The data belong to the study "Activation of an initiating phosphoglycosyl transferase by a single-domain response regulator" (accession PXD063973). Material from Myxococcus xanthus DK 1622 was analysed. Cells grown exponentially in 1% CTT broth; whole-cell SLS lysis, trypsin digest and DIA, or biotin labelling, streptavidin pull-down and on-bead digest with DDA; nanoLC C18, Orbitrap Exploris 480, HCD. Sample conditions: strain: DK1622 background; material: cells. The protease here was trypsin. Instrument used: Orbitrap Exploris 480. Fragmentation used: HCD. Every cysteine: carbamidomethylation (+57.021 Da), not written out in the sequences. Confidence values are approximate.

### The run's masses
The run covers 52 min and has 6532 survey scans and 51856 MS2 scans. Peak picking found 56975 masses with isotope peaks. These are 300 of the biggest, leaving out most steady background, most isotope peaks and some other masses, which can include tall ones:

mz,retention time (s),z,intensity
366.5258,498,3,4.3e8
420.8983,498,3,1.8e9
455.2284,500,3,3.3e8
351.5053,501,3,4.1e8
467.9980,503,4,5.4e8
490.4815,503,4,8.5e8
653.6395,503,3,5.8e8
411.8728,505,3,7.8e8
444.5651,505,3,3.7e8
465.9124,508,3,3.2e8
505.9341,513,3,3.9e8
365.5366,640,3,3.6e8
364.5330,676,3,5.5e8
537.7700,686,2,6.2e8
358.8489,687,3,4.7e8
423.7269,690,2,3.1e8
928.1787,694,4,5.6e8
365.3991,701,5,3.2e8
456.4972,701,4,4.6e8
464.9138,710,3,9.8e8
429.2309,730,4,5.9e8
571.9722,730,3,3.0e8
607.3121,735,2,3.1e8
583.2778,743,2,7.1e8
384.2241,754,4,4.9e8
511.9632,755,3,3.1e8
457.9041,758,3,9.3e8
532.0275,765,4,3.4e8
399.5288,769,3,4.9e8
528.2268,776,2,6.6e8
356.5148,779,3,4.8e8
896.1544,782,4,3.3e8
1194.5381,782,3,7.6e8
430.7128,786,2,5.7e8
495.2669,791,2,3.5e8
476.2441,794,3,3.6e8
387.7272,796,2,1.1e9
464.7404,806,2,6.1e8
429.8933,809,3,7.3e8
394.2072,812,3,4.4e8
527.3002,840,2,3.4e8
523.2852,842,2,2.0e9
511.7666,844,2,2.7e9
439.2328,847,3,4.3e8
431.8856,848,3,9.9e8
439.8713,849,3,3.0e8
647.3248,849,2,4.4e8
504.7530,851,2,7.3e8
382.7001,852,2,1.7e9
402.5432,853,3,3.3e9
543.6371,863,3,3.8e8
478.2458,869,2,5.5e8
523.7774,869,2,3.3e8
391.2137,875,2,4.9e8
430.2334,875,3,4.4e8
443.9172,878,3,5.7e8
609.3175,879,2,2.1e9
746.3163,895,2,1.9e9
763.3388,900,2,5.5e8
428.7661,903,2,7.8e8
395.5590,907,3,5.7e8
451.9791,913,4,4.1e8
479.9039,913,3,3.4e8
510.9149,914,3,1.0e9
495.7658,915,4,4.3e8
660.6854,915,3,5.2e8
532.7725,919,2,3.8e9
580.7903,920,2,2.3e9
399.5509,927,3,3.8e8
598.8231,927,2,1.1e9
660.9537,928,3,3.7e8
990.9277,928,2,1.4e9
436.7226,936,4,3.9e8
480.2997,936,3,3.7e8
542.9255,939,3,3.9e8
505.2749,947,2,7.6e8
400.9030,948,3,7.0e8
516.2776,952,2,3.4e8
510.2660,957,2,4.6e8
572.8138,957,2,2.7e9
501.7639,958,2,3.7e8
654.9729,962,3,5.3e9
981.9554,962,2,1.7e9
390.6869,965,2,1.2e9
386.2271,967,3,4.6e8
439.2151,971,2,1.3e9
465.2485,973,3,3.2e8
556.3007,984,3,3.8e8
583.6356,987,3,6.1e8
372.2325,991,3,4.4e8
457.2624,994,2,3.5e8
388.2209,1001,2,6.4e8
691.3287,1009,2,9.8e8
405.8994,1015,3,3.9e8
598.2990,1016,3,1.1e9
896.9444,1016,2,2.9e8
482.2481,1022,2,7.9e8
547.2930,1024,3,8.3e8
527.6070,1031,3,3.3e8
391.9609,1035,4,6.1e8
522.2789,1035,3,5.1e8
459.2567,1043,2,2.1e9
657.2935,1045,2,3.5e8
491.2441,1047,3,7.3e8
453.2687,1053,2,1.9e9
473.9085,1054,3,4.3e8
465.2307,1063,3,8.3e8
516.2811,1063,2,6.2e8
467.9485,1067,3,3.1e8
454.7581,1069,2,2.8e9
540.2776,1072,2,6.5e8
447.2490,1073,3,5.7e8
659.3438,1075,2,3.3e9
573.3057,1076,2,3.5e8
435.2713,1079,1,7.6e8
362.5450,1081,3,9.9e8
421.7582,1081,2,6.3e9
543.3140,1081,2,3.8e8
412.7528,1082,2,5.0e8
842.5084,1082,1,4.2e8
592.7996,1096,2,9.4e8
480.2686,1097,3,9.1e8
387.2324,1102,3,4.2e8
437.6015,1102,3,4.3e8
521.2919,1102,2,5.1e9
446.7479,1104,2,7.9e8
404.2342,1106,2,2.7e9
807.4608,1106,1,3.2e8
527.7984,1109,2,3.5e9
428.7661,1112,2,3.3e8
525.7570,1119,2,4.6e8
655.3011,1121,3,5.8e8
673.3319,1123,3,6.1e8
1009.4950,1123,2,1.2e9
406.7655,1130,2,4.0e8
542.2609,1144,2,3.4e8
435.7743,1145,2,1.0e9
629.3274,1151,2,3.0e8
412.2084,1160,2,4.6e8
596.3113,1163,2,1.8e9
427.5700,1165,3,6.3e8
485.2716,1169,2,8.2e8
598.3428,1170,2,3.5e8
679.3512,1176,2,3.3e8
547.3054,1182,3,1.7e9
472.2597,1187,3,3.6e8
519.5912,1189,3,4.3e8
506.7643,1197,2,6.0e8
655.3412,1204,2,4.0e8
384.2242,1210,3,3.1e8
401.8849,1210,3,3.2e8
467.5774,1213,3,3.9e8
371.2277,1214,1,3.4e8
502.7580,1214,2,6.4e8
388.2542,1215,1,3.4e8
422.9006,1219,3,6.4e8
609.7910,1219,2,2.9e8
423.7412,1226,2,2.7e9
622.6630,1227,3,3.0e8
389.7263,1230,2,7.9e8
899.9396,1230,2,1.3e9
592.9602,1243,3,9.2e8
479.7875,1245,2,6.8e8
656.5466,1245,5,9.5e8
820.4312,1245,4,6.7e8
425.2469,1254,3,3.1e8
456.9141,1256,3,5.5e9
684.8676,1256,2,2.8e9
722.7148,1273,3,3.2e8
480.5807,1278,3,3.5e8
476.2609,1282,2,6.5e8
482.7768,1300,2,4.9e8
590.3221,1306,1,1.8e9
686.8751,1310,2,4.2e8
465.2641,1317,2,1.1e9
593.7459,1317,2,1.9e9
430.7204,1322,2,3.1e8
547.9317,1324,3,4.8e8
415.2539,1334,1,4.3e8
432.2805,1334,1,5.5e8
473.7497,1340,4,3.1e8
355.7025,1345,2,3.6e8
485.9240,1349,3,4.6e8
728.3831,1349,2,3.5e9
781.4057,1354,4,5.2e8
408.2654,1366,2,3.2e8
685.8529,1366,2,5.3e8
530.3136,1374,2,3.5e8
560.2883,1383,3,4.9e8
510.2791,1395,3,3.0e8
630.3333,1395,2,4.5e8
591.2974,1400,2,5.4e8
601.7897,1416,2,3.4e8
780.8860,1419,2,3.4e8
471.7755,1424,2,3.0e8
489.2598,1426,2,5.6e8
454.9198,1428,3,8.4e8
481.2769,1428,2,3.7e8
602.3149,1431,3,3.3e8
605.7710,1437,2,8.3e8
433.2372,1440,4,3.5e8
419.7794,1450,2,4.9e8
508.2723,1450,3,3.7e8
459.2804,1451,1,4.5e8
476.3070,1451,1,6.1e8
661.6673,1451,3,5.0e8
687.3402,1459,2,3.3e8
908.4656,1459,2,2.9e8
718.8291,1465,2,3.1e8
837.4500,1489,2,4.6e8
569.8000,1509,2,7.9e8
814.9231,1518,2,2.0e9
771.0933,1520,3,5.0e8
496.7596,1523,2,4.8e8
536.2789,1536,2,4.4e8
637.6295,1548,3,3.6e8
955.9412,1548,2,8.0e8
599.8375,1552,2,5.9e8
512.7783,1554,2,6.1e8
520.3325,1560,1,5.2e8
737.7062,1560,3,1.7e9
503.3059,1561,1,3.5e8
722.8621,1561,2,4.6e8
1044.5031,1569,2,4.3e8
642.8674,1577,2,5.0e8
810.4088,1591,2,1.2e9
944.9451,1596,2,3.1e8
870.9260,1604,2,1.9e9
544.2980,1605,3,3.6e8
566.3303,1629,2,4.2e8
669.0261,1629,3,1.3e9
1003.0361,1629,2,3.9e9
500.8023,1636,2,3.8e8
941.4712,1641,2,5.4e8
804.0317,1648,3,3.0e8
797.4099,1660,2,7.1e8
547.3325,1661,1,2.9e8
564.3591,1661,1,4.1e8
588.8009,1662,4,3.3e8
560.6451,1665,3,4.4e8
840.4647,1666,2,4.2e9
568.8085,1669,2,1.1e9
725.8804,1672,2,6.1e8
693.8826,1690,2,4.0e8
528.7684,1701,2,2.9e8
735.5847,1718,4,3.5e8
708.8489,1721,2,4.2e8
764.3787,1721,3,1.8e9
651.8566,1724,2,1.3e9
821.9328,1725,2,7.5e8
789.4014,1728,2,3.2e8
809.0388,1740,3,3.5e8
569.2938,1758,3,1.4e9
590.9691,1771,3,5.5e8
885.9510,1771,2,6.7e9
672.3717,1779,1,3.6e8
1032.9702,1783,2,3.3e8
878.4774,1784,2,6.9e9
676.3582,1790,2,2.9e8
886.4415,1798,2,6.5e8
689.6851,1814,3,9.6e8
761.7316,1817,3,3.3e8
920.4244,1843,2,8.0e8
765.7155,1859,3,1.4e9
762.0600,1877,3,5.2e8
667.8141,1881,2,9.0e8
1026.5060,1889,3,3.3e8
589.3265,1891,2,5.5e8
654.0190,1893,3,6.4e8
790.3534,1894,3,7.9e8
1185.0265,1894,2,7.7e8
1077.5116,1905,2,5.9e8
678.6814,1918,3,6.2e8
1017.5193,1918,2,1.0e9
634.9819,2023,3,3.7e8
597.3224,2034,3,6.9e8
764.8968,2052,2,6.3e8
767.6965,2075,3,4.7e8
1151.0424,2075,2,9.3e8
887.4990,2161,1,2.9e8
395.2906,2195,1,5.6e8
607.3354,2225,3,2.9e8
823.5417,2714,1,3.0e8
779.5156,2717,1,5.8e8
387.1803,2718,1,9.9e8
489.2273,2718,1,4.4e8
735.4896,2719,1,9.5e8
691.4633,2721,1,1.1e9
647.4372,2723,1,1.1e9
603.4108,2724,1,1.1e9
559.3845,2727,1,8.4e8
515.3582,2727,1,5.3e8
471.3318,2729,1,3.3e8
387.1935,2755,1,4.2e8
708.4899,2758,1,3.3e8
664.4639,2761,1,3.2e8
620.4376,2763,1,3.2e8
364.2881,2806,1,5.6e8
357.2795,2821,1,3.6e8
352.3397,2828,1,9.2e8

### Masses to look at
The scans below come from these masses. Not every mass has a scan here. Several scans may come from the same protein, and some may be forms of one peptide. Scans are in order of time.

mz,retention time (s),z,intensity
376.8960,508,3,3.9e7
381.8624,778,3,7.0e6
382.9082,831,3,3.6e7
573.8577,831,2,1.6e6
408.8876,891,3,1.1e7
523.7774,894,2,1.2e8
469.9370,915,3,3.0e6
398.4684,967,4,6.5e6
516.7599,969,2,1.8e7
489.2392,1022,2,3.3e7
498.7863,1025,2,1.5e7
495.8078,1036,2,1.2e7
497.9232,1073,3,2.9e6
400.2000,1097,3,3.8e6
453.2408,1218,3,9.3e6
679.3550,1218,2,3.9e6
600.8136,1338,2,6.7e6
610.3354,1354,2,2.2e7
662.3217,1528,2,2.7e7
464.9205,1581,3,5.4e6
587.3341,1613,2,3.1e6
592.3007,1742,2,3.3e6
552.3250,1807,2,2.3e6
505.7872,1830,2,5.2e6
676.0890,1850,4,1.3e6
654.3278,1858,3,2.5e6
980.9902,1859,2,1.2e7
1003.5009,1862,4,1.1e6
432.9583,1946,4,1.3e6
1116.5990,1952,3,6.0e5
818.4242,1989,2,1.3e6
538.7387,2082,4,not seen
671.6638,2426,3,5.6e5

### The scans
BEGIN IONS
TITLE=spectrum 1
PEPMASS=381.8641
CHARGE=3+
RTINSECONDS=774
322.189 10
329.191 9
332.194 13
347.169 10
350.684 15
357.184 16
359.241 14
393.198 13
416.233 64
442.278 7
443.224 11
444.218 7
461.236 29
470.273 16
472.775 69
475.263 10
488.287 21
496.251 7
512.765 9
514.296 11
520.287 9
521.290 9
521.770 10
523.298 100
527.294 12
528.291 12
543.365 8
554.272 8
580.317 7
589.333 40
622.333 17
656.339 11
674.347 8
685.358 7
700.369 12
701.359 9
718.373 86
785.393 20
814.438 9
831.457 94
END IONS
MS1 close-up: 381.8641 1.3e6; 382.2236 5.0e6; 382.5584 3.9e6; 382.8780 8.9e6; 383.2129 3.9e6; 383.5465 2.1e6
Fragment matches: 347.169 is y3 +DGR | 475.263 is y4 +K | 622.333 is y5 +F | 785.393 is y6 +Y | 393.198 is y6++ | 521.770 is y9++ +GTV | 512.765 is y9-H2O++
Peptide: TGTVYFKDGR, probability 90%

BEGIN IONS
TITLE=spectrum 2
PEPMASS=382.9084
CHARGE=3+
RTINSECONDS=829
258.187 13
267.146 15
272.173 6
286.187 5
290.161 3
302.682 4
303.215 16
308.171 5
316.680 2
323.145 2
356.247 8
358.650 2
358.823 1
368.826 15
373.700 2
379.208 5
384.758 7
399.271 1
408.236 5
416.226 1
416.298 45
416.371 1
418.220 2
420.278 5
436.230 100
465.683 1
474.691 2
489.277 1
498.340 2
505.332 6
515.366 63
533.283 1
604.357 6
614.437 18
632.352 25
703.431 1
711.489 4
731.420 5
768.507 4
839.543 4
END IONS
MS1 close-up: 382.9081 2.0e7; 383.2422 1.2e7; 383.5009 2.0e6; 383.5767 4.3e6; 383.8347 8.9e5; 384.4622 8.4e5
Fragment matches: 303.215 is y2 +KR | 416.298 is y3 +I | 515.366 is y4 +V | 258.187 is y4++ | 614.437 is y5 +V | 711.489 is y6 +P | 356.247 is y6++ | 768.507 is y7 +G | 384.758 is y7++ | 839.543 is y8 +A | 420.278 is y8++ | 505.332 is y10++ +GL | 308.171 is b3 +HGL | 379.208 is b4 +A | 436.230 is b5 +G | 533.283 is b6 +P | 267.146 is b6++ | 632.352 is b7 +V | 316.680 is b7++ | 731.420 is b8 +V | 286.187 is y2-NH3 | 399.271 is y3-NH3 | 498.340 is y4-NH3 | 290.161 is b3-H2O | 418.220 is b5-H2O | 408.236 is a5 | 604.357 is a7
Peptide: HGLAGPVVIKR, probability 99%

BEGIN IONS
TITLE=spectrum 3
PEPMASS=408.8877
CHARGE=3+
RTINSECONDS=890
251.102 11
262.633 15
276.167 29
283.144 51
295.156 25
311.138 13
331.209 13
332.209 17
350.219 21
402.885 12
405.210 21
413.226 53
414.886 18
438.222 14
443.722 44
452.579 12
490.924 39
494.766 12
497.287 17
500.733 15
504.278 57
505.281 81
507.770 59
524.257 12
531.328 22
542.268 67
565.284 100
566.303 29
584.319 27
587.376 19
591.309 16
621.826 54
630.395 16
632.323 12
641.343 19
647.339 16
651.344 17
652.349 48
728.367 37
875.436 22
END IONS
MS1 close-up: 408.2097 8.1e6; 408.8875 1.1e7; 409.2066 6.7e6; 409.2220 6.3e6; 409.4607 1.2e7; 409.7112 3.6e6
Fragment matches: 276.167 is y2 +TR | 413.226 is y3 +H | 542.268 is y4 +E | 641.343 is y5 +V | 728.367 is y6 +S | 875.436 is y7 +F | 438.222 is y7++ | 494.766 is y8++ +L | 350.219 is b3 +HVL | 497.287 is b4 +F | 584.319 is b5 +S | 524.257 is y4-H2O | 262.633 is y4-H2O++ | 332.209 is b3-H2O | 402.885 is precursor-H2O+++
Peptide: HVLFSVEHTR, probability 99%

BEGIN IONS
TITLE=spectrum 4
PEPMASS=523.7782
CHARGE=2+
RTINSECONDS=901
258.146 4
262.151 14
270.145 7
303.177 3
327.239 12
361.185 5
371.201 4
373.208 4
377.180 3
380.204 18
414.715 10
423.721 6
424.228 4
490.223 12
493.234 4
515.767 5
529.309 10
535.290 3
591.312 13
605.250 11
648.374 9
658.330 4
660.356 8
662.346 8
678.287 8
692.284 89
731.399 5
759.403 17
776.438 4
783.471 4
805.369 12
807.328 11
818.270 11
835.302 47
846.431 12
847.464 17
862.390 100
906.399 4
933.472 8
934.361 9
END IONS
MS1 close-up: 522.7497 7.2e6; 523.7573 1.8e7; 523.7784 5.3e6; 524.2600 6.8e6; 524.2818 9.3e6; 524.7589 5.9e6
Fragment matches: 529.309 is y5 | 660.356 is y6 +M | 846.431 is y7 +W | 423.721 is y7++ | 933.472 is y8 +S | 414.715 is y7-H2O++
Peptide: LSWMGTPVR, probability 65%; or SSIDPTAISR, probability 5%; or none of these, probability 30%
More than one peptide fits the precursor and some of the fragments.
Probably co-isolated: ALGISDEDAR, 2+, precursor 523.76. Ions: 361.185 is y3 | 692.284 is y6 | 805.369 is y7 | 862.390 is y8

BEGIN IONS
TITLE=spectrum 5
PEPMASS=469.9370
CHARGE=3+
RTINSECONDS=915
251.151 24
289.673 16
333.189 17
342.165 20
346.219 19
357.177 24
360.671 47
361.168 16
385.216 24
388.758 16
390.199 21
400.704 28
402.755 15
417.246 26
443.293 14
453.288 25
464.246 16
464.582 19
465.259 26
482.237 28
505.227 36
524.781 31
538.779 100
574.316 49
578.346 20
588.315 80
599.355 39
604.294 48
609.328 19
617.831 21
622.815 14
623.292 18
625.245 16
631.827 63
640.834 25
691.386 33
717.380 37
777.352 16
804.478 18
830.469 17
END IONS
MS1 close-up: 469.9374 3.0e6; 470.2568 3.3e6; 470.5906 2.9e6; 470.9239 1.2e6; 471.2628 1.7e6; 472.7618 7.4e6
Fragment matches: 390.199 is y4 | 505.227 is y5 +D | 604.294 is y6 +V | 717.380 is y7 +L | 830.469 is y8 +L | 465.259 is b4 | 578.346 is b5 +L | 289.673 is b5++ | 346.219 is b6++ +L | 402.755 is b7++ +L | 443.293 is b8-H2O++
Peptide: AKQHLLLVDGDAK, probability 99%

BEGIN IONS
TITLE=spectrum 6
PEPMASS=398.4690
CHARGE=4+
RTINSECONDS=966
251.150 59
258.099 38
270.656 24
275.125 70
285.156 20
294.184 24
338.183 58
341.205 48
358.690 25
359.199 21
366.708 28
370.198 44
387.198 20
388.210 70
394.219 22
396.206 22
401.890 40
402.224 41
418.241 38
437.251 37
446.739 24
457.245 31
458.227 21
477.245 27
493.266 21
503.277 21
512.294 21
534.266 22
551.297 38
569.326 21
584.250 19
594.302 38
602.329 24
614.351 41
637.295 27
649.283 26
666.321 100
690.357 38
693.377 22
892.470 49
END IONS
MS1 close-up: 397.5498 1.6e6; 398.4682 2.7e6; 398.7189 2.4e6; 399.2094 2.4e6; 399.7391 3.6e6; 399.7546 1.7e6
Fragment matches: 294.184 is y2 +FK | 457.245 is y3 +Y | 594.302 is y4 +H | 693.377 is y5 +V | 892.470 is y7 +AQ | 446.739 is y7++ | 503.277 is y8++ +I | 602.329 is y10++ +PT | 401.890 is y10+++ | 493.266 is y12+++ +HH | 251.150 is b2 +LH | 388.210 is b3 +H | 370.198 is b3-H2O | 394.219 is precursor-NH3++++ | 402.224 is y10+++ isotope
Peptide: LHHPTIAQVHYFK, probability 99%

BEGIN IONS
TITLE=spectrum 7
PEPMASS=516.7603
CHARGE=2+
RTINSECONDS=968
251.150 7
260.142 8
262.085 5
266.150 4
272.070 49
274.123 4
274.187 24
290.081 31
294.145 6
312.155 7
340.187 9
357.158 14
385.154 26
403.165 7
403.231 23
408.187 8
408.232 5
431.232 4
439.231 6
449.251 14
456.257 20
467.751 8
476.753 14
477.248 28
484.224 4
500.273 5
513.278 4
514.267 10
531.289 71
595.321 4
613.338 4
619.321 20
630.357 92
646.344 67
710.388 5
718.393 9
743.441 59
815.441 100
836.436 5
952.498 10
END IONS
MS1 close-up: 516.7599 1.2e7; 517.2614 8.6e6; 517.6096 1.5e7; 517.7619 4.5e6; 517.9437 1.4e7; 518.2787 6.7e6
Fragment matches: 274.187 is y2 +VR | 403.231 is y3 +E | 531.289 is y4 +Q | 266.150 is y4++ | 630.357 is y5 +V | 743.441 is y6 +I | 290.081 is b2 +EC | 403.165 is b3 +I | 513.278 is y4-H2O | 514.267 is y4-NH3 | 272.070 is b2-H2O | 385.154 is b3-H2O | 484.224 is b4-H2O | 262.085 is a2 | 274.123 is internal CI
Peptide: ECIVQEVR, probability 70%; or ECLVQEVR, probability 30%
I/L variants: identical fragment masses.
Probably co-isolated: MKPEIHPVYPPSR, 3+, precursor 517.61. Ions: 260.142 is b2 | 456.257 is y4 | 619.321 is y5 | 718.393 is y6 | 815.441 is y7 | 952.498 is y8

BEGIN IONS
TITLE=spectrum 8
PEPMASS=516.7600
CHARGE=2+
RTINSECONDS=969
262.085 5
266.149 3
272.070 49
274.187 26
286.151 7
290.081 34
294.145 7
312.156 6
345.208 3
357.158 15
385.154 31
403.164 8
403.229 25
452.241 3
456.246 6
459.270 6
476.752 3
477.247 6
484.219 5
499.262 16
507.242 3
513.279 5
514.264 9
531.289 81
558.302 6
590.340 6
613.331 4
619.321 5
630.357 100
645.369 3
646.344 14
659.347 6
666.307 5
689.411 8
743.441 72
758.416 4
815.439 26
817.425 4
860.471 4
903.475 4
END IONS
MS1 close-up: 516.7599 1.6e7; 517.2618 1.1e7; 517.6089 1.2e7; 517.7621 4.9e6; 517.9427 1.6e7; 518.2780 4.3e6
Fragment matches: 274.187 is y2 +VR | 403.229 is y3 +E | 531.289 is y4 +Q | 266.149 is y4++ | 630.357 is y5 +V | 743.441 is y6 +I | 903.475 is y7 +C | 452.241 is y7++ | 290.081 is b2 +EC | 403.164 is b3 +I | 513.279 is y4-H2O | 514.264 is y4-NH3 | 613.331 is y5-NH3 | 272.070 is b2-H2O | 385.154 is b3-H2O | 484.219 is b4-H2O | 262.085 is a2 | 456.246 is internal VQEV
Peptide: ECIVQEVR, probability 70%; or ECLVQEVR, probability 30%
I/L variants: identical fragment masses.
Probably co-isolated: RAPPPAVVVTGTPAGR, 3+, precursor 515.97. Ions: 558.302 is y6 | 590.340 is b6 | 659.347 is y7 | 689.411 is b7 | 758.416 is y8

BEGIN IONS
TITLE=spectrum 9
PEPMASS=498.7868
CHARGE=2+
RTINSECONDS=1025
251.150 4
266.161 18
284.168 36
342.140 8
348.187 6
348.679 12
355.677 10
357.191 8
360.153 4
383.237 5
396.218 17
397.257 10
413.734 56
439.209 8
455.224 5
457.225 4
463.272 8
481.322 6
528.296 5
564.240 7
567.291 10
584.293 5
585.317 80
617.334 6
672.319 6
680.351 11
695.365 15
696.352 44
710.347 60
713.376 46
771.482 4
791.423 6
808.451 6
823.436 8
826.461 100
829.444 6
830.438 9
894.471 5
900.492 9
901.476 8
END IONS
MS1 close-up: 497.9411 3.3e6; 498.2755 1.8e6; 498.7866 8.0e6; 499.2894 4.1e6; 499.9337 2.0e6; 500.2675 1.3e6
Fragment matches: 397.257 is y3 +LHK | 528.296 is y4 +M | 585.317 is y5 +G | 713.376 is y6 +Q | 357.191 is y6++ | 826.461 is y7 +L | 413.734 is y7++ | 463.272 is y8++ +V | 266.161 is y2-H2O | 696.352 is y6-NH3 | 348.679 is y6-NH3++ | 251.150 is internal LH | 439.209 is internal GMLH
Peptide: AVLQGMLHK, probability 99%

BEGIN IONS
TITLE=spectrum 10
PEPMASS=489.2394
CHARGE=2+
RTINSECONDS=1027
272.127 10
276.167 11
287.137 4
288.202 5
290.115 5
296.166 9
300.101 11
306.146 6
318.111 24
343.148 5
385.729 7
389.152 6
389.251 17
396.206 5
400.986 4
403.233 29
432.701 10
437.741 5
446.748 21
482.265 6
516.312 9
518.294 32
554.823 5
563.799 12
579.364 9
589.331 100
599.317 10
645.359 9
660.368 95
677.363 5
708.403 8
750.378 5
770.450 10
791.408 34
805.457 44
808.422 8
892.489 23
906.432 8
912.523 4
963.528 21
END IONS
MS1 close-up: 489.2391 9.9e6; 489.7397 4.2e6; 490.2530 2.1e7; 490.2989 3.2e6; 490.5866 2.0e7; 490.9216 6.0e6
Fragment matches: 276.167 is y2 +TR | 389.251 is y3 +L | 518.294 is y4 +E | 589.331 is y5 +A | 660.368 is y6 +A | 791.408 is y7 +M | 396.206 is y7++ | 906.432 is y8 +D | 318.111 is b3 +ADM | 389.152 is b4 +A | 300.101 is b3-H2O | 290.115 is a3
Peptide: ADMAAELTR, probability 99%

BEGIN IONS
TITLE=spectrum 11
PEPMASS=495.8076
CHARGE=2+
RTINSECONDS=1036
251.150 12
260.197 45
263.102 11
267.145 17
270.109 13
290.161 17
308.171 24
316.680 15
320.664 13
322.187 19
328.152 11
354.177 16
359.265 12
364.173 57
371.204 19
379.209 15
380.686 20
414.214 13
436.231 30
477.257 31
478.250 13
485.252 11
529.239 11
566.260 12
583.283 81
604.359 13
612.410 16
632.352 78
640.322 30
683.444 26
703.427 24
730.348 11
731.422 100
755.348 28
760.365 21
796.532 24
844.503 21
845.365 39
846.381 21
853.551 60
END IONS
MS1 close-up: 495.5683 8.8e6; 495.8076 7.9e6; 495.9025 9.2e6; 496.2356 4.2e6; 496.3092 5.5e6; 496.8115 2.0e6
Relative to scan 2, this peptide measures about 156.10 Da lighter. The peaks in common include that scan's b3, b4, b5, b6++, b7, b7++ and b8. Moved by the same mass: that scan's y3 to 260.197 (y2 here), y4 to 359.265 (y3 here), y7 to 612.410 (y6 here), y8 to 683.444 (y7 here).
Fragment matches: 260.197 is y2 +IK | 359.265 is y3 +V | 612.410 is y6 +GPV | 683.444 is y7 +A | 796.532 is y8 +L | 853.551 is y9 +G | 308.171 is b3 +HGL | 379.209 is b4 +A | 436.231 is b5 +G | 267.145 is b6++ +P | 632.352 is b7 +V | 316.680 is b7++ | 731.422 is b8 +V | 844.503 is b9 +I | 290.161 is b3-H2O | 604.359 is a7 | 703.427 is a8
Peptide: HGLAGPVVIK, probability 99%

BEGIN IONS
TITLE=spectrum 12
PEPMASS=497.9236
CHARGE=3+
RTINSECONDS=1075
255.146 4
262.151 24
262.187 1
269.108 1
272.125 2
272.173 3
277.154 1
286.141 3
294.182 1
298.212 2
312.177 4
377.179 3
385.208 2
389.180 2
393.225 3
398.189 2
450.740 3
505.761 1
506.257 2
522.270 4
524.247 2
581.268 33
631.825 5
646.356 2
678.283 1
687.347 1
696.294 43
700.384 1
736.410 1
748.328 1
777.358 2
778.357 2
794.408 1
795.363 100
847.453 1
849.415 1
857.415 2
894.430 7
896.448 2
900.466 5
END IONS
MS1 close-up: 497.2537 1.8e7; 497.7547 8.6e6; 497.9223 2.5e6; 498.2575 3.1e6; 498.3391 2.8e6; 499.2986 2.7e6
Fragment matches: 393.225 is y3 +FAR | 522.270 is y4 +E | 631.825 is y10++ | 857.415 is b7 | 687.347 is y11-NH3++
Peptide: TQLRDENLEFAR, probability 65%; or none of these, probability 35%

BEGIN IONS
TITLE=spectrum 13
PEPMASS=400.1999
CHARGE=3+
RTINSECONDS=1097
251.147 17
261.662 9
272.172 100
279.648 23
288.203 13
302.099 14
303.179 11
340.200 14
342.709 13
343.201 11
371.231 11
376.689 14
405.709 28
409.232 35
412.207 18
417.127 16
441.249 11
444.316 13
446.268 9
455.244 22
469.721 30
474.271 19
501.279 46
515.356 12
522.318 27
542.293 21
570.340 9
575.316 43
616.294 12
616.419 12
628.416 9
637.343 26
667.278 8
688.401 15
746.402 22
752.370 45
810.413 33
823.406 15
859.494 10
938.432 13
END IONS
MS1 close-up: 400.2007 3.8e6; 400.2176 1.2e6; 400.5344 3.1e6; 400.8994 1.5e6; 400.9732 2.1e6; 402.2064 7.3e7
Fragment matches: 272.172 is y2 +PR | 409.232 is y3 +H | 522.318 is y4 +L | 261.662 is y4++ | 637.343 is y5 +D | 752.370 is y6 +D | 376.689 is y6++ | 823.406 is y7 +A | 412.207 is y7++ | 938.432 is y8 +D | 469.721 is y8++ | 302.099 is internal DAD | 417.127 is internal DADD
Peptide: FIDADDLHPR, probability 99%

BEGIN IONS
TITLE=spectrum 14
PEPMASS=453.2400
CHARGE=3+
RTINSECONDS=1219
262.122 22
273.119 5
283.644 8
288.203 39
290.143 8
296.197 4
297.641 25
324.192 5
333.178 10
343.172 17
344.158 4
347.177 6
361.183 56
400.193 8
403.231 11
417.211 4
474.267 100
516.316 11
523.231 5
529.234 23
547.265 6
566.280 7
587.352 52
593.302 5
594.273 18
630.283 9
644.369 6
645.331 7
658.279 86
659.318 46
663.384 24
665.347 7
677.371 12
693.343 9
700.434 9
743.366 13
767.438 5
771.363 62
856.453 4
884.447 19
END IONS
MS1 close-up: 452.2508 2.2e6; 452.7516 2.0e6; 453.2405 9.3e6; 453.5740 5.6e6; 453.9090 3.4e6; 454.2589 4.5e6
Fragment matches: 290.143 is y2 +DR | 361.183 is y3 +A | 474.267 is y4 +L | 587.352 is y5 +L | 700.434 is y6 +L | 343.172 is b3 +RAN[Deamidated] | 400.193 is b4 +G | 529.234 is b5 +E | 658.279 is b6 +E | 771.363 is b7 +L | 884.447 is b8 +L | 273.119 is y2-NH3 | 344.158 is y3-NH3 | 630.283 is a6 | 743.366 is a7 | 856.453 is a8
Peptide: RAN[Deamidated]GEELLLADR, probability 98%

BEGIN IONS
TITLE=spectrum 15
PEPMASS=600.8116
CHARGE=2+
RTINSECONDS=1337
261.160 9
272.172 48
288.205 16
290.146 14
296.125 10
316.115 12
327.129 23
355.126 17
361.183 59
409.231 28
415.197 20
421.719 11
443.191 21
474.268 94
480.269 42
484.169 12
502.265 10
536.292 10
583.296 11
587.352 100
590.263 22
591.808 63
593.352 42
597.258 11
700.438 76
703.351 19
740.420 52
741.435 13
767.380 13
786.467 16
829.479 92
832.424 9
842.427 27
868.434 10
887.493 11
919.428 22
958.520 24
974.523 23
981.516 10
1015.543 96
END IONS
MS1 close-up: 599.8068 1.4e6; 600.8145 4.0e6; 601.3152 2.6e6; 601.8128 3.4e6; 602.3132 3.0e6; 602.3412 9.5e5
Relative to scan 14, this peptide measures about 157.09 Da lighter. Shared peaks include scan 14's y2, y3, y4, y5 and y6.
Fragment matches: 290.146 is y2 +DR | 361.183 is y3 +A | 474.268 is y4 +L | 587.352 is y5 +L | 700.438 is y6 +L | 829.479 is y7 +E | 958.520 is y8 +E | 1015.543 is y9 +G | 355.126 is b4-NH3 | 484.169 is b5-NH3 | 597.258 is b6-NH3 | 591.808 is precursor-H2O++ | 316.115 is internal GEE
Peptide: ANGEELLLADR, probability 99%
Probably co-isolated: EPSFFLAHPR, 2+, precursor 600.81. Ions: 272.172 is y2 | 409.231 is y3 | 480.269 is y4 | 593.352 is y5 | 740.420 is y6 | 887.493 is y7 | 974.523 is y8

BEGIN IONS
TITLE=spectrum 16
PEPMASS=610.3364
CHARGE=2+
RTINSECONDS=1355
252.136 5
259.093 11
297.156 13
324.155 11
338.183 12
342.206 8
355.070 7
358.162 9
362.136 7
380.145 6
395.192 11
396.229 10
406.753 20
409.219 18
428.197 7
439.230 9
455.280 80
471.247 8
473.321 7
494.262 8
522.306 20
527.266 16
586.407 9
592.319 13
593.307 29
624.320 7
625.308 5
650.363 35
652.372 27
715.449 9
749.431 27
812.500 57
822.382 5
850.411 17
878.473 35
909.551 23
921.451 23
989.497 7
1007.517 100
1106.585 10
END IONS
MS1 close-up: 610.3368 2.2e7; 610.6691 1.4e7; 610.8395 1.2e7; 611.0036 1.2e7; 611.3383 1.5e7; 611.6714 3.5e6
Fragment matches: 338.183 is y2 +YR | 409.219 is y3 +A | 522.306 is y4 +L | 650.363 is y5 +Q | 749.431 is y6 +V | 878.473 is y7 +E | 1007.517 is y8 +E | 1106.585 is y9 +V | 342.206 is b3 +LVE | 471.247 is b4 +E | 989.497 is y8-H2O | 358.162 is internal VEE
Peptide: LVEEVQLAYR, probability 99%
Probably co-isolated: VPAQMPPEAPPELVAKR, 3+, precursor 610.67. Ions: 473.321 is y4 | 527.266 is b5 | 586.407 is y5 | 624.320 is b6 | 715.449 is y6 | 812.500 is y7 | 850.411 is b8 | 909.551 is y8 | 921.451 is b9

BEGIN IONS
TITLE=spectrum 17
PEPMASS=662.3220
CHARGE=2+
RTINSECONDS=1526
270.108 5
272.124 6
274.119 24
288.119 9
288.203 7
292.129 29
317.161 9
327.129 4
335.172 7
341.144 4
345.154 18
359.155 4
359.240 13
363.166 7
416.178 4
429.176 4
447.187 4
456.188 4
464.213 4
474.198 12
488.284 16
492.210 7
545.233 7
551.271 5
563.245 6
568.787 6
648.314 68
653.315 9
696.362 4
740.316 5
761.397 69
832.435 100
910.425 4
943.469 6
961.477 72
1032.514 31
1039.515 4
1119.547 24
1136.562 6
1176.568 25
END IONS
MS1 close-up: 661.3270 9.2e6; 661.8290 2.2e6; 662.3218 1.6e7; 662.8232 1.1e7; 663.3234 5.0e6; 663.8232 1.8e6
Fragment matches: 288.203 is y2 +LR | 359.240 is y3 +A | 488.284 is y4 +E | 648.314 is y5 +C | 761.397 is y6 +L | 832.435 is y7 +A | 961.477 is y8 +E | 1032.514 is y9 +A | 1119.547 is y10 +S | 1176.568 is y11 +G | 292.129 is b3 +FGS | 363.166 is b4 +A | 492.210 is b5 +E | 563.245 is b6 +A | 943.469 is y8-H2O | 551.271 is y10-H2O++ | 274.119 is b3-H2O | 345.154 is b4-H2O | 474.198 is b5-H2O | 545.233 is b6-H2O | 335.172 is a4 | 464.213 is a5 | 653.315 is precursor-H2O++ | 270.108 is internal SAE-H2O | 272.124 is internal AEA | 288.119 is internal SAE | 359.155 is internal SAEA
Peptide: FGSAEALCEALR, probability 99%

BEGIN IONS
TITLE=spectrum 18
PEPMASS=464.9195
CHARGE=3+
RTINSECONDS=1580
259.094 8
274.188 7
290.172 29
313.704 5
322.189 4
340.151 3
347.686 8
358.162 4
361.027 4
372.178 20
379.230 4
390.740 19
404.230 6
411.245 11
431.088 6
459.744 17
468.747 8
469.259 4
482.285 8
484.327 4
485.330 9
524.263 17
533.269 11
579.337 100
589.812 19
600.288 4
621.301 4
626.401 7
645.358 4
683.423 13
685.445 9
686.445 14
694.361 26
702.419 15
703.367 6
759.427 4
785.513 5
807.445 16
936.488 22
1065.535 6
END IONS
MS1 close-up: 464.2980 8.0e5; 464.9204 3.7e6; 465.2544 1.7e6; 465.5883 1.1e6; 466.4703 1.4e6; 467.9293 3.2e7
Fragment matches: 274.188 is y2 +VR | 411.245 is y3 +H | 482.285 is y4 +A | 579.337 is y5 +P | 290.172 is y5++ | 694.361 is y6 +D | 347.686 is y6++ | 807.445 is y7 +L | 404.230 is y7++ | 936.488 is y8 +E | 468.747 is y8++ | 1065.535 is y9 +E | 533.269 is y9++ | 589.812 is y10++ +L | 459.744 is y8-H2O++ | 524.263 is y9-H2O++ | 259.094 is internal EE | 340.151 is internal ELD-H2O | 358.162 is internal ELD | 372.178 is internal LEE
Peptide: TLLEELDPAHVR, probability 99%

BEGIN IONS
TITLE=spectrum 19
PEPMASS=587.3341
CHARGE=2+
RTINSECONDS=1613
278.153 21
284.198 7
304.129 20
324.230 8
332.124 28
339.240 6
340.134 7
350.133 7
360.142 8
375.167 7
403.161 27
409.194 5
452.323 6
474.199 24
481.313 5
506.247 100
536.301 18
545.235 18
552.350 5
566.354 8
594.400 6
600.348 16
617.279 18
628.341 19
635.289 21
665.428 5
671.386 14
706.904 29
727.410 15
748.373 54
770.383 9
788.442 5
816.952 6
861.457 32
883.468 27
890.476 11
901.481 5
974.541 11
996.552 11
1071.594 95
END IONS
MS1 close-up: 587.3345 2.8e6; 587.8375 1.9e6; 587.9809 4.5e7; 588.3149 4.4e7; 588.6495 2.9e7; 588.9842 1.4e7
Fragment matches: 628.341 is y6 | 727.410 is y7 +V | 890.476 is y8 +Y | 284.198 is b3 +GLL
Peptide: GLLYVGGPEIR, probability 90%

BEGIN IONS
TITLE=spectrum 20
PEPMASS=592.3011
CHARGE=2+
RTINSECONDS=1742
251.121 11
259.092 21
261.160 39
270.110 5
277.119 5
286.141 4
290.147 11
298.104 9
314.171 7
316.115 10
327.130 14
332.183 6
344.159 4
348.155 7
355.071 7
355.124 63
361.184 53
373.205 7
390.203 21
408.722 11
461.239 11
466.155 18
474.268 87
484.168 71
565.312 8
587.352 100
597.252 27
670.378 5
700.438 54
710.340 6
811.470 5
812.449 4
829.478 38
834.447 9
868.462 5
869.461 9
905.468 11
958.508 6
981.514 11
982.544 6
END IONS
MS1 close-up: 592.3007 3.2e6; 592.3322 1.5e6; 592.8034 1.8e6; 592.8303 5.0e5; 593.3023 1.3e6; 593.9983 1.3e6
Relative to scan 15, this peptide measures about 17.02 Da lighter. Recurring here: that scan's y2, y3, y4, y5, y6 and y7.
Fragment matches: 290.147 is y2 +DR | 361.184 is y3 +A | 474.268 is y4 +L | 587.352 is y5 +L | 700.438 is y6 +L | 829.478 is y7 +E | 355.124 is b4 | 484.168 is b5 +E | 597.252 is b6 +L | 710.340 is b7 +L | 344.159 is y3-NH3 | 811.470 is y7-H2O | 812.449 is y7-NH3 | 466.155 is b5-H2O | 327.130 is a4 | 259.092 is internal EE | 298.104 is internal GEE-H2O | 316.115 is internal GEE
Peptide: AN[Ammonia-loss]GEELLLADR, probability 70%; or none of these, probability 30%

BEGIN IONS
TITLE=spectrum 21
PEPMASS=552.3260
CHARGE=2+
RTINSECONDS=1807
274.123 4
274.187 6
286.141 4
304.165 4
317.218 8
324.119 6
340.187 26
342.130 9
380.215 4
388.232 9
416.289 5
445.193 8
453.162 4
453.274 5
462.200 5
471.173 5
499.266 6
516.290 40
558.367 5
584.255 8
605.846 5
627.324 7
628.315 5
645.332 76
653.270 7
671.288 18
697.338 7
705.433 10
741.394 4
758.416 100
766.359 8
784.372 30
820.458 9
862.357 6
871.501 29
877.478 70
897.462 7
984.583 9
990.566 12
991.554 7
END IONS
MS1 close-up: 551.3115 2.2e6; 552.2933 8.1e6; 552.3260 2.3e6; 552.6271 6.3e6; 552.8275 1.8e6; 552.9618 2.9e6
Fragment matches: 317.218 is y3 +GLK | 416.289 is y4 +V | 558.367 is y6 +AA | 705.433 is y7 +F | 820.458 is y8 +D | 877.478 is y9 +G | 990.566 is y10 +L
Peptide: LLGDFAAVGLK, probability 99%

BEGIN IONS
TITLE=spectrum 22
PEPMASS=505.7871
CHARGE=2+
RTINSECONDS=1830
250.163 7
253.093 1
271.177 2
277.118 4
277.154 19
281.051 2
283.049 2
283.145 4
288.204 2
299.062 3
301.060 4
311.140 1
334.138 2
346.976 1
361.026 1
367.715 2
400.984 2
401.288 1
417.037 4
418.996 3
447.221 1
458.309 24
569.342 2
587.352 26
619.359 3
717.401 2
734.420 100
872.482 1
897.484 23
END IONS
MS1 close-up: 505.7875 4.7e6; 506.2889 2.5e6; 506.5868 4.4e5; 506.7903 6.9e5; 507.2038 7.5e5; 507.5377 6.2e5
Fragment matches: 288.204 is y2 +IR | 401.288 is y3 +L | 458.309 is y4 +G | 587.352 is y5 +E | 734.420 is y6 +F | 367.715 is y6++ | 897.484 is y7 +Y | 277.154 is b2 +LY | 271.177 is y2-NH3 | 569.342 is y5-H2O | 717.401 is y6-NH3 | 277.118 is internal FE | 283.145 is internal YF-CO | 311.140 is internal YF | 334.138 is internal FEG | 447.221 is internal FEGL
Peptide: LYFEGLIR, probability 99%

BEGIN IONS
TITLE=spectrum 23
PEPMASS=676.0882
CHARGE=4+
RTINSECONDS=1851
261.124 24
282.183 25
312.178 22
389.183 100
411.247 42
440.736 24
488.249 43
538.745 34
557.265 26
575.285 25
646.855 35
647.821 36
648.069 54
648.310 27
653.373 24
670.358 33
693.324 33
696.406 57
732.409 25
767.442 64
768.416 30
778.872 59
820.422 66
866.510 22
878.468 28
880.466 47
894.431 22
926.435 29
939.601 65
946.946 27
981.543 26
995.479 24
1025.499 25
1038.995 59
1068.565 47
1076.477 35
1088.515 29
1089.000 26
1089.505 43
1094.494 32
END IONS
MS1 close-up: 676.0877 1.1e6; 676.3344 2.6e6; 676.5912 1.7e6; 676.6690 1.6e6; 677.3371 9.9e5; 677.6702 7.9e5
Fragment matches: 312.178 is y2 +HR | 411.247 is y3 +V | 653.373 is y5 +EL | 778.872 is y13++ | 1038.995 is y19++ | 1088.515 is y20++ +V | 647.821 is y24++++ | 1089.505 is b21++ | 282.183 is internal PLA | 488.249 is internal FPKD | 648.069 is y24++++ isotope
Peptide: LPLAMVGGASTFPKDGEDFDELVHR, probability 90%
Probably co-isolated: LGISDVAPDLVPR, 2+, precursor 676.38. Ions: 696.406 is y6 | 767.442 is y7 | 866.510 is y8 | 981.543 is y9 | 1068.565 is y10

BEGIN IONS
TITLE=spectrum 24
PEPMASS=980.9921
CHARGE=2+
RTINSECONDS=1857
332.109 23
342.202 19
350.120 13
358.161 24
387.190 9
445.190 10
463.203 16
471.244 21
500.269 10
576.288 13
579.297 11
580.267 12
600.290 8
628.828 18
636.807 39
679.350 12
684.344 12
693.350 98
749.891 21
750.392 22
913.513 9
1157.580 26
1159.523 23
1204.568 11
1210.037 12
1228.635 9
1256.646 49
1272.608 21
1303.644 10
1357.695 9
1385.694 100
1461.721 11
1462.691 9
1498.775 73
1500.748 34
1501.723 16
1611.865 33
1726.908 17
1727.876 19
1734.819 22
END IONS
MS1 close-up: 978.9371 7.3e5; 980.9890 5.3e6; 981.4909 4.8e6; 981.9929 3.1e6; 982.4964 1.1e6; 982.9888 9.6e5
Fragment matches: 350.120 is y3 +DES | 463.203 is y4 +L | 576.288 is y5 +L | 1204.568 is y10 | 1303.644 is y11 +V | 1461.721 is y13 +SA | 1734.819 is y16 +SDA | 500.269 is b5 | 913.513 is b9 | 1157.580 is b11 +DE | 579.297 is b11++ | 1256.646 is b12 +V | 628.828 is b12++ | 1385.694 is b13 +E | 693.350 is b13++ | 1498.775 is b14 +L | 749.891 is b14++ | 1611.865 is b15 +L | 1726.908 is b16 +D | 332.109 is y3-H2O | 445.190 is y4-H2O | 684.344 is b13-H2O++ | 1357.695 is a13 | 342.202 is internal VEL | 358.161 is internal EVE | 387.190 is internal ISDA | 471.244 is internal EVEL | 750.392 is b14++ isotope
Peptide: LISDASAVRDEVELLDES, probability 99%

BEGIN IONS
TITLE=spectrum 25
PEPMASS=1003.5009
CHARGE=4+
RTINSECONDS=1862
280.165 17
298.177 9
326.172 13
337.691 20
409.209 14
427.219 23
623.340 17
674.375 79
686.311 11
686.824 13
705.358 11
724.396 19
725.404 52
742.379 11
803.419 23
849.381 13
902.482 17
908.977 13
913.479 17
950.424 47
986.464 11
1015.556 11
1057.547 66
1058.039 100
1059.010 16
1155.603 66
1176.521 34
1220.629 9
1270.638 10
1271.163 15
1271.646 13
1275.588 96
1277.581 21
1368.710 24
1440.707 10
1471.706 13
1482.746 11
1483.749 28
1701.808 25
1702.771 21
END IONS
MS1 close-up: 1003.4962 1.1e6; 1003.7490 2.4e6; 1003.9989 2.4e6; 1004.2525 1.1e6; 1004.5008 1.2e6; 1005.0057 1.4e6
Fragment matches: 674.375 is y6 | 337.691 is y6++ | 803.419 is y7 +E | 902.482 is y8 +V | 1015.556 is y9 +L | 908.977 is y17++ | 1057.547 is y20++ +PEA | 705.358 is y20+++ | 1155.603 is y22++ +PV | 1270.638 is y24++ +TE | 1368.710 is y26++ +PV | 1482.746 is y28++ +EV | 686.311 is b6 | 849.381 is b7 +Y | 950.424 is b8 +T | 1176.521 is b10 +PE | 1275.588 is b11 +V | 686.824 is b12++ +P | 1471.706 is b13 +V | 1701.808 is b15 +TE | 280.165 is internal PVT-H2O | 298.177 is internal PVT | 326.172 is internal PEV | 427.219 is internal TPEV | 623.340 is internal PEVPVT
Peptide: RSDTPEYTPEVPVTEPVPEAPAQEASAFLVEPPPAHR, probability 90%

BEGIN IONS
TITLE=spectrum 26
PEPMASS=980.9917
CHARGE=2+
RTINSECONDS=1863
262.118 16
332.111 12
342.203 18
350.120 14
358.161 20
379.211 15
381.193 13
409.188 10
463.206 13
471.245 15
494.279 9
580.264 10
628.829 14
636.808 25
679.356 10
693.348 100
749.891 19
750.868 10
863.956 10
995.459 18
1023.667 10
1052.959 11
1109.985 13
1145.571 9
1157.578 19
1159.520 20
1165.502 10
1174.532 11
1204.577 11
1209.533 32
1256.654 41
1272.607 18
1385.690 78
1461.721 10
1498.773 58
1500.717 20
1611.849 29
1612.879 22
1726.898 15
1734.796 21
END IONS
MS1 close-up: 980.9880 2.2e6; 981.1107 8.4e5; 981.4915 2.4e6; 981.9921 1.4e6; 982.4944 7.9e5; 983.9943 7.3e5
Same precursor as scan 24 and at about the same time. Recurring here: that scan's b14++, b15, b16, y3, y4, y10, y13 and y16.
Fragment matches: 350.120 is y3 +DES | 463.206 is y4 +L | 1204.577 is y10 | 1461.721 is y13 +SAV | 1734.796 is y16 +SDA | 1157.578 is b11 | 1256.654 is b12 +V | 628.829 is b12++ | 1385.690 is b13 +E | 693.348 is b13++ | 1498.773 is b14 +L | 749.891 is b14++ | 1611.849 is b15 +L | 1726.898 is b16 +D | 863.956 is b16++ | 332.111 is y3-H2O | 342.203 is internal VEL | 358.161 is internal EVE | 471.245 is internal EVEL
Peptide: LISDASAVRDEVELLDES, probability 99%

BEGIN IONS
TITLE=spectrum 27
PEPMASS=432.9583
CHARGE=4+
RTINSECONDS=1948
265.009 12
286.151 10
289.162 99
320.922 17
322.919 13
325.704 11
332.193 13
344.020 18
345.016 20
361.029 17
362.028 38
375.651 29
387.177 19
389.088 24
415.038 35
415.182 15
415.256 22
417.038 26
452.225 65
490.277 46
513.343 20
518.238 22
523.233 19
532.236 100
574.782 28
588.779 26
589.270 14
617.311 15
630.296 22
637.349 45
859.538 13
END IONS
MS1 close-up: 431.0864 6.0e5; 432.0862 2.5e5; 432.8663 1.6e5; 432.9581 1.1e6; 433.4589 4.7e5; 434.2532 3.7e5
Fragment matches: no assignments
Peptide: no peptide assigned

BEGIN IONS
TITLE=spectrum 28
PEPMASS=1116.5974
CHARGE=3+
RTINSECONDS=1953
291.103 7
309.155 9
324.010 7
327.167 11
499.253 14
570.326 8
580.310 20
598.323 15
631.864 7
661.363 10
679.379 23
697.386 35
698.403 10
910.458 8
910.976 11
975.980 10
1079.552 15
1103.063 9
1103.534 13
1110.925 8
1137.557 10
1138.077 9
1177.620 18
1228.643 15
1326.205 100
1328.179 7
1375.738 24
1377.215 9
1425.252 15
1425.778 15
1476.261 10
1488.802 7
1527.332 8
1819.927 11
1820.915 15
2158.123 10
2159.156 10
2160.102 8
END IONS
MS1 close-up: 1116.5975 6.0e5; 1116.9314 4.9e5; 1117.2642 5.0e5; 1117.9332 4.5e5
Fragment matches: 1819.927 is y17 | 910.458 is y17++ | 2158.123 is y21 | 1079.552 is y21++ | 1177.620 is y23++ +PV | 1326.205 is y26++ +PVT | 1375.738 is y27++ +V | 1425.252 is y28++ +V | 499.253 is b5 | 598.323 is b6 +V | 697.386 is b7 +V | 580.310 is b6-H2O | 679.379 is b7-H2O | 570.326 is a6 | 1110.925 is precursor-NH3+++ | 309.155 is internal PQT-H2O | 327.167 is internal PQT | 1820.915 is y17 isotope
Peptide: APQTTVVPVTPVPVAAPAGHFTIIYGTQTGNSR, probability 60%; or none of these, probability 40%

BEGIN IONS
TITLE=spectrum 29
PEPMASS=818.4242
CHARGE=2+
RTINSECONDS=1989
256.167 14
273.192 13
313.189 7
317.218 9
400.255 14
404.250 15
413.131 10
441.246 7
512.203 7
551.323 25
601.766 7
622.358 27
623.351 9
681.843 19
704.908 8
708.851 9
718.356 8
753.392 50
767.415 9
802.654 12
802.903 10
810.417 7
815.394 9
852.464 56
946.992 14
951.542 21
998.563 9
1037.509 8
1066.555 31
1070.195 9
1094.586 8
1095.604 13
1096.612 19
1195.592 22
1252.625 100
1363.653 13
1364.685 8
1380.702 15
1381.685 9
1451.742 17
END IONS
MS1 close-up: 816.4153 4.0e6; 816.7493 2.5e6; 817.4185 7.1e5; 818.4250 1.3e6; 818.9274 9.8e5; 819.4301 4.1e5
Fragment matches: 317.218 is y3 +GLK | 404.250 is y4 +S | 551.323 is y5 +F | 622.358 is y6 +A | 753.392 is y7 +M | 852.464 is y8 +V | 951.542 is y9 +V | 1066.555 is y10 +D | 1195.592 is y11 +E | 1252.625 is y12 +G | 1380.702 is y13 +Q | 1451.742 is y14 +A | 256.167 is b3 +ALA | 441.246 is b5 +QG | 1363.653 is y13-NH3 | 681.843 is y13-H2O++ | 313.189 is internal LAQ
Peptide: ALAQGEDVVMAFSGLK, probability 99%

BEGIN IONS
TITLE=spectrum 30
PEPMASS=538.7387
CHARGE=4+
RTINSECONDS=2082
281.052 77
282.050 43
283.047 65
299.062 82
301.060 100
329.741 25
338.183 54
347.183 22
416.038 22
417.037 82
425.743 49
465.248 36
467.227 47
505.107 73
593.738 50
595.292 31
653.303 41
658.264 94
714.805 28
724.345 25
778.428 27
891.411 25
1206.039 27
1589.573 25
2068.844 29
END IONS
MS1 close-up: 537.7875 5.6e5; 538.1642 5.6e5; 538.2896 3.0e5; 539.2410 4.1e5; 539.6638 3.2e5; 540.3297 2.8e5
Fragment matches: no assignments
Peptide: no reliable match

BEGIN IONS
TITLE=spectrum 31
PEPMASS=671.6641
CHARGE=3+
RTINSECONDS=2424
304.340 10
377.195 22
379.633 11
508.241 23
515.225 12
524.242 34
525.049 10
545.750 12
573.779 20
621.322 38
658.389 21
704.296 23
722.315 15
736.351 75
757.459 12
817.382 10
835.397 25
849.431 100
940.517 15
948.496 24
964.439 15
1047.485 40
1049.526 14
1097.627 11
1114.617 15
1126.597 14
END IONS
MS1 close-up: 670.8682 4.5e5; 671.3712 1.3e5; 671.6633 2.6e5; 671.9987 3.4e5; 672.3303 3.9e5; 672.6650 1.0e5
Fragment matches: 377.195 is y3 +AMR | 508.241 is y4 +M | 621.322 is y5 +L | 736.351 is y6 +D | 849.431 is y7 +L | 948.496 is y8 +V | 722.315 is b7 | 835.397 is b8 +L | 964.439 is b9 +E | 704.296 is b7-H2O | 817.382 is b8-H2O | 1047.485 is b10-H2O | 524.242 is b10-H2O++ | 573.779 is b11-H2O++
Peptide: EHVDGPSLETVLDLMAMR, probability 99%

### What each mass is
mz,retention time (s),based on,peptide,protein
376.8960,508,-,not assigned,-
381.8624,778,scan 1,TGTVYFKDGR,Response regulator (Q1DAP4)
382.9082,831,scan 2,HGLAGPVVIKR,Serine/threonine kinase family protein (Q1D479)
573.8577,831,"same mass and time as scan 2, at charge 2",HGLAGPVVIKR,Serine/threonine kinase family protein (Q1D479)
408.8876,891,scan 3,HVLFSVEHTR,Serine/threonine kinase family protein (Q1D479)
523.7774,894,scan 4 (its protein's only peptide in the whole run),LSWMGTPVR (uncertain),"Carboxypeptidase regulatory-like domain-containing protein (A0AAE6FZK2), if the peptide is right (rests on one peptide)"
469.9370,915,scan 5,AKQHLLLVDGDAK,Response regulator (Q1DAP4)
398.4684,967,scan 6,LHHPTIAQVHYFK,Serine/threonine kinase family protein (Q1D479)
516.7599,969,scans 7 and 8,ECIVQEVR (I or L uncertain),Serine/threonine kinase family protein (Q1D479)
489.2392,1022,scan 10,ADMAAELTR,Serine/threonine kinase family protein (Q1D479)
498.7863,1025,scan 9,AVLQGMLHK,Serine/threonine kinase family protein (Q1D479)
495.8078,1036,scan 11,HGLAGPVVIK,Serine/threonine kinase family protein (Q1D479)
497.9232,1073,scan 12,TQLRDENLEFAR (uncertain),"Response regulator/GGDEF/GAF domain protein (Q1D2B5), if the peptide is right"
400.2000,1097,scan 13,FIDADDLHPR,idnK
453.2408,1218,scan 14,RAN[Deamidated]GEELLLADR,Serine/threonine kinase family protein (Q1D479)
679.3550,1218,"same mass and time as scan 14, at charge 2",RAN[Deamidated]GEELLLADR,Serine/threonine kinase family protein (Q1D479)
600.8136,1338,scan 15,ANGEELLLADR,Serine/threonine kinase family protein (Q1D479)
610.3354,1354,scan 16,LVEEVQLAYR,Serine/threonine kinase family protein (Q1D479)
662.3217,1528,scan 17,FGSAEALCEALR,Serine/threonine kinase family protein (Q1D479)
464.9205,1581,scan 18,TLLEELDPAHVR,idnK
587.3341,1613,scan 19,GLLYVGGPEIR,Response regulator/GGDEF/GAF domain protein (Q1D2B5)
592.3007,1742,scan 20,AN[Ammonia-loss]GEELLLADR (uncertain),"Serine/threonine kinase family protein (Q1D479), if the peptide is right"
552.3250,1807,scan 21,LLGDFAAVGLK,Response regulator/GGDEF/GAF domain protein (Q1D2B5)
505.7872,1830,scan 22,LYFEGLIR,Response regulator (Q1DAP4)
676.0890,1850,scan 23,LPLAMVGGASTFPKDGEDFDELVHR,Response regulator/GGDEF/GAF domain protein (Q1D2B5)
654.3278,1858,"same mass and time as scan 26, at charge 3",LISDASAVRDEVELLDES,Serine/threonine kinase family protein (Q1D479)
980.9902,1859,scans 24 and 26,LISDASAVRDEVELLDES,Serine/threonine kinase family protein (Q1D479)
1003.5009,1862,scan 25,RSDTPEYTPEVPVTEPVPEAPAQEASAFLVEPPPAHR,Response regulator (Q1DAP4)
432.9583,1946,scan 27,not assigned,-
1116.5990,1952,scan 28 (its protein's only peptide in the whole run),APQTTVVPVTPVPVAAPAGHFTIIYGTQTGNSR (uncertain),"cysJ, if the peptide is right (rests on one peptide)"
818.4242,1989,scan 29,ALAQGEDVVMAFSGLK,idnK
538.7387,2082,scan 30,not assigned,-
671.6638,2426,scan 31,EHVDGPSLETVLDLMAMR,Serine/threonine kinase family protein (Q1D479)

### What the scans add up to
- Scans 1, 5, 22 and 25: 4 peptides of Response regulator (MXAN_2050, Q1DAP4). These scans cover residues 2-14, 171-180, 303-310 and 417-453 of its 927 residues.
- Scans 2, 3, 6, 7, 8, 9, 10, 11, 14, 15, 16, 17, 24, 26 and 31: 13 peptides of Serine/threonine kinase family protein (MXAN_4371, Q1D479). These scans cover residues 23-32, 42-53, 57-67, 80-102, 113-130, 302-310, 316-335 and 344-370 of its 389 residues. Scan 20 may belong here too.
- Scans 13, 18 and 29: 3 peptides of Gluconokinase (idnK, Q1DEN9). These scans cover residues 28-37, 68-83 and 88-99 of its 162 residues.
- Scans 19, 21 and 23: 3 peptides of Response regulator/GGDEF/GAF domain protein (MXAN_5053, Q1D2B5). These scans cover residues 265-275, 406-430 and 507-517 of its 616 residues. Scan 12 may belong here too.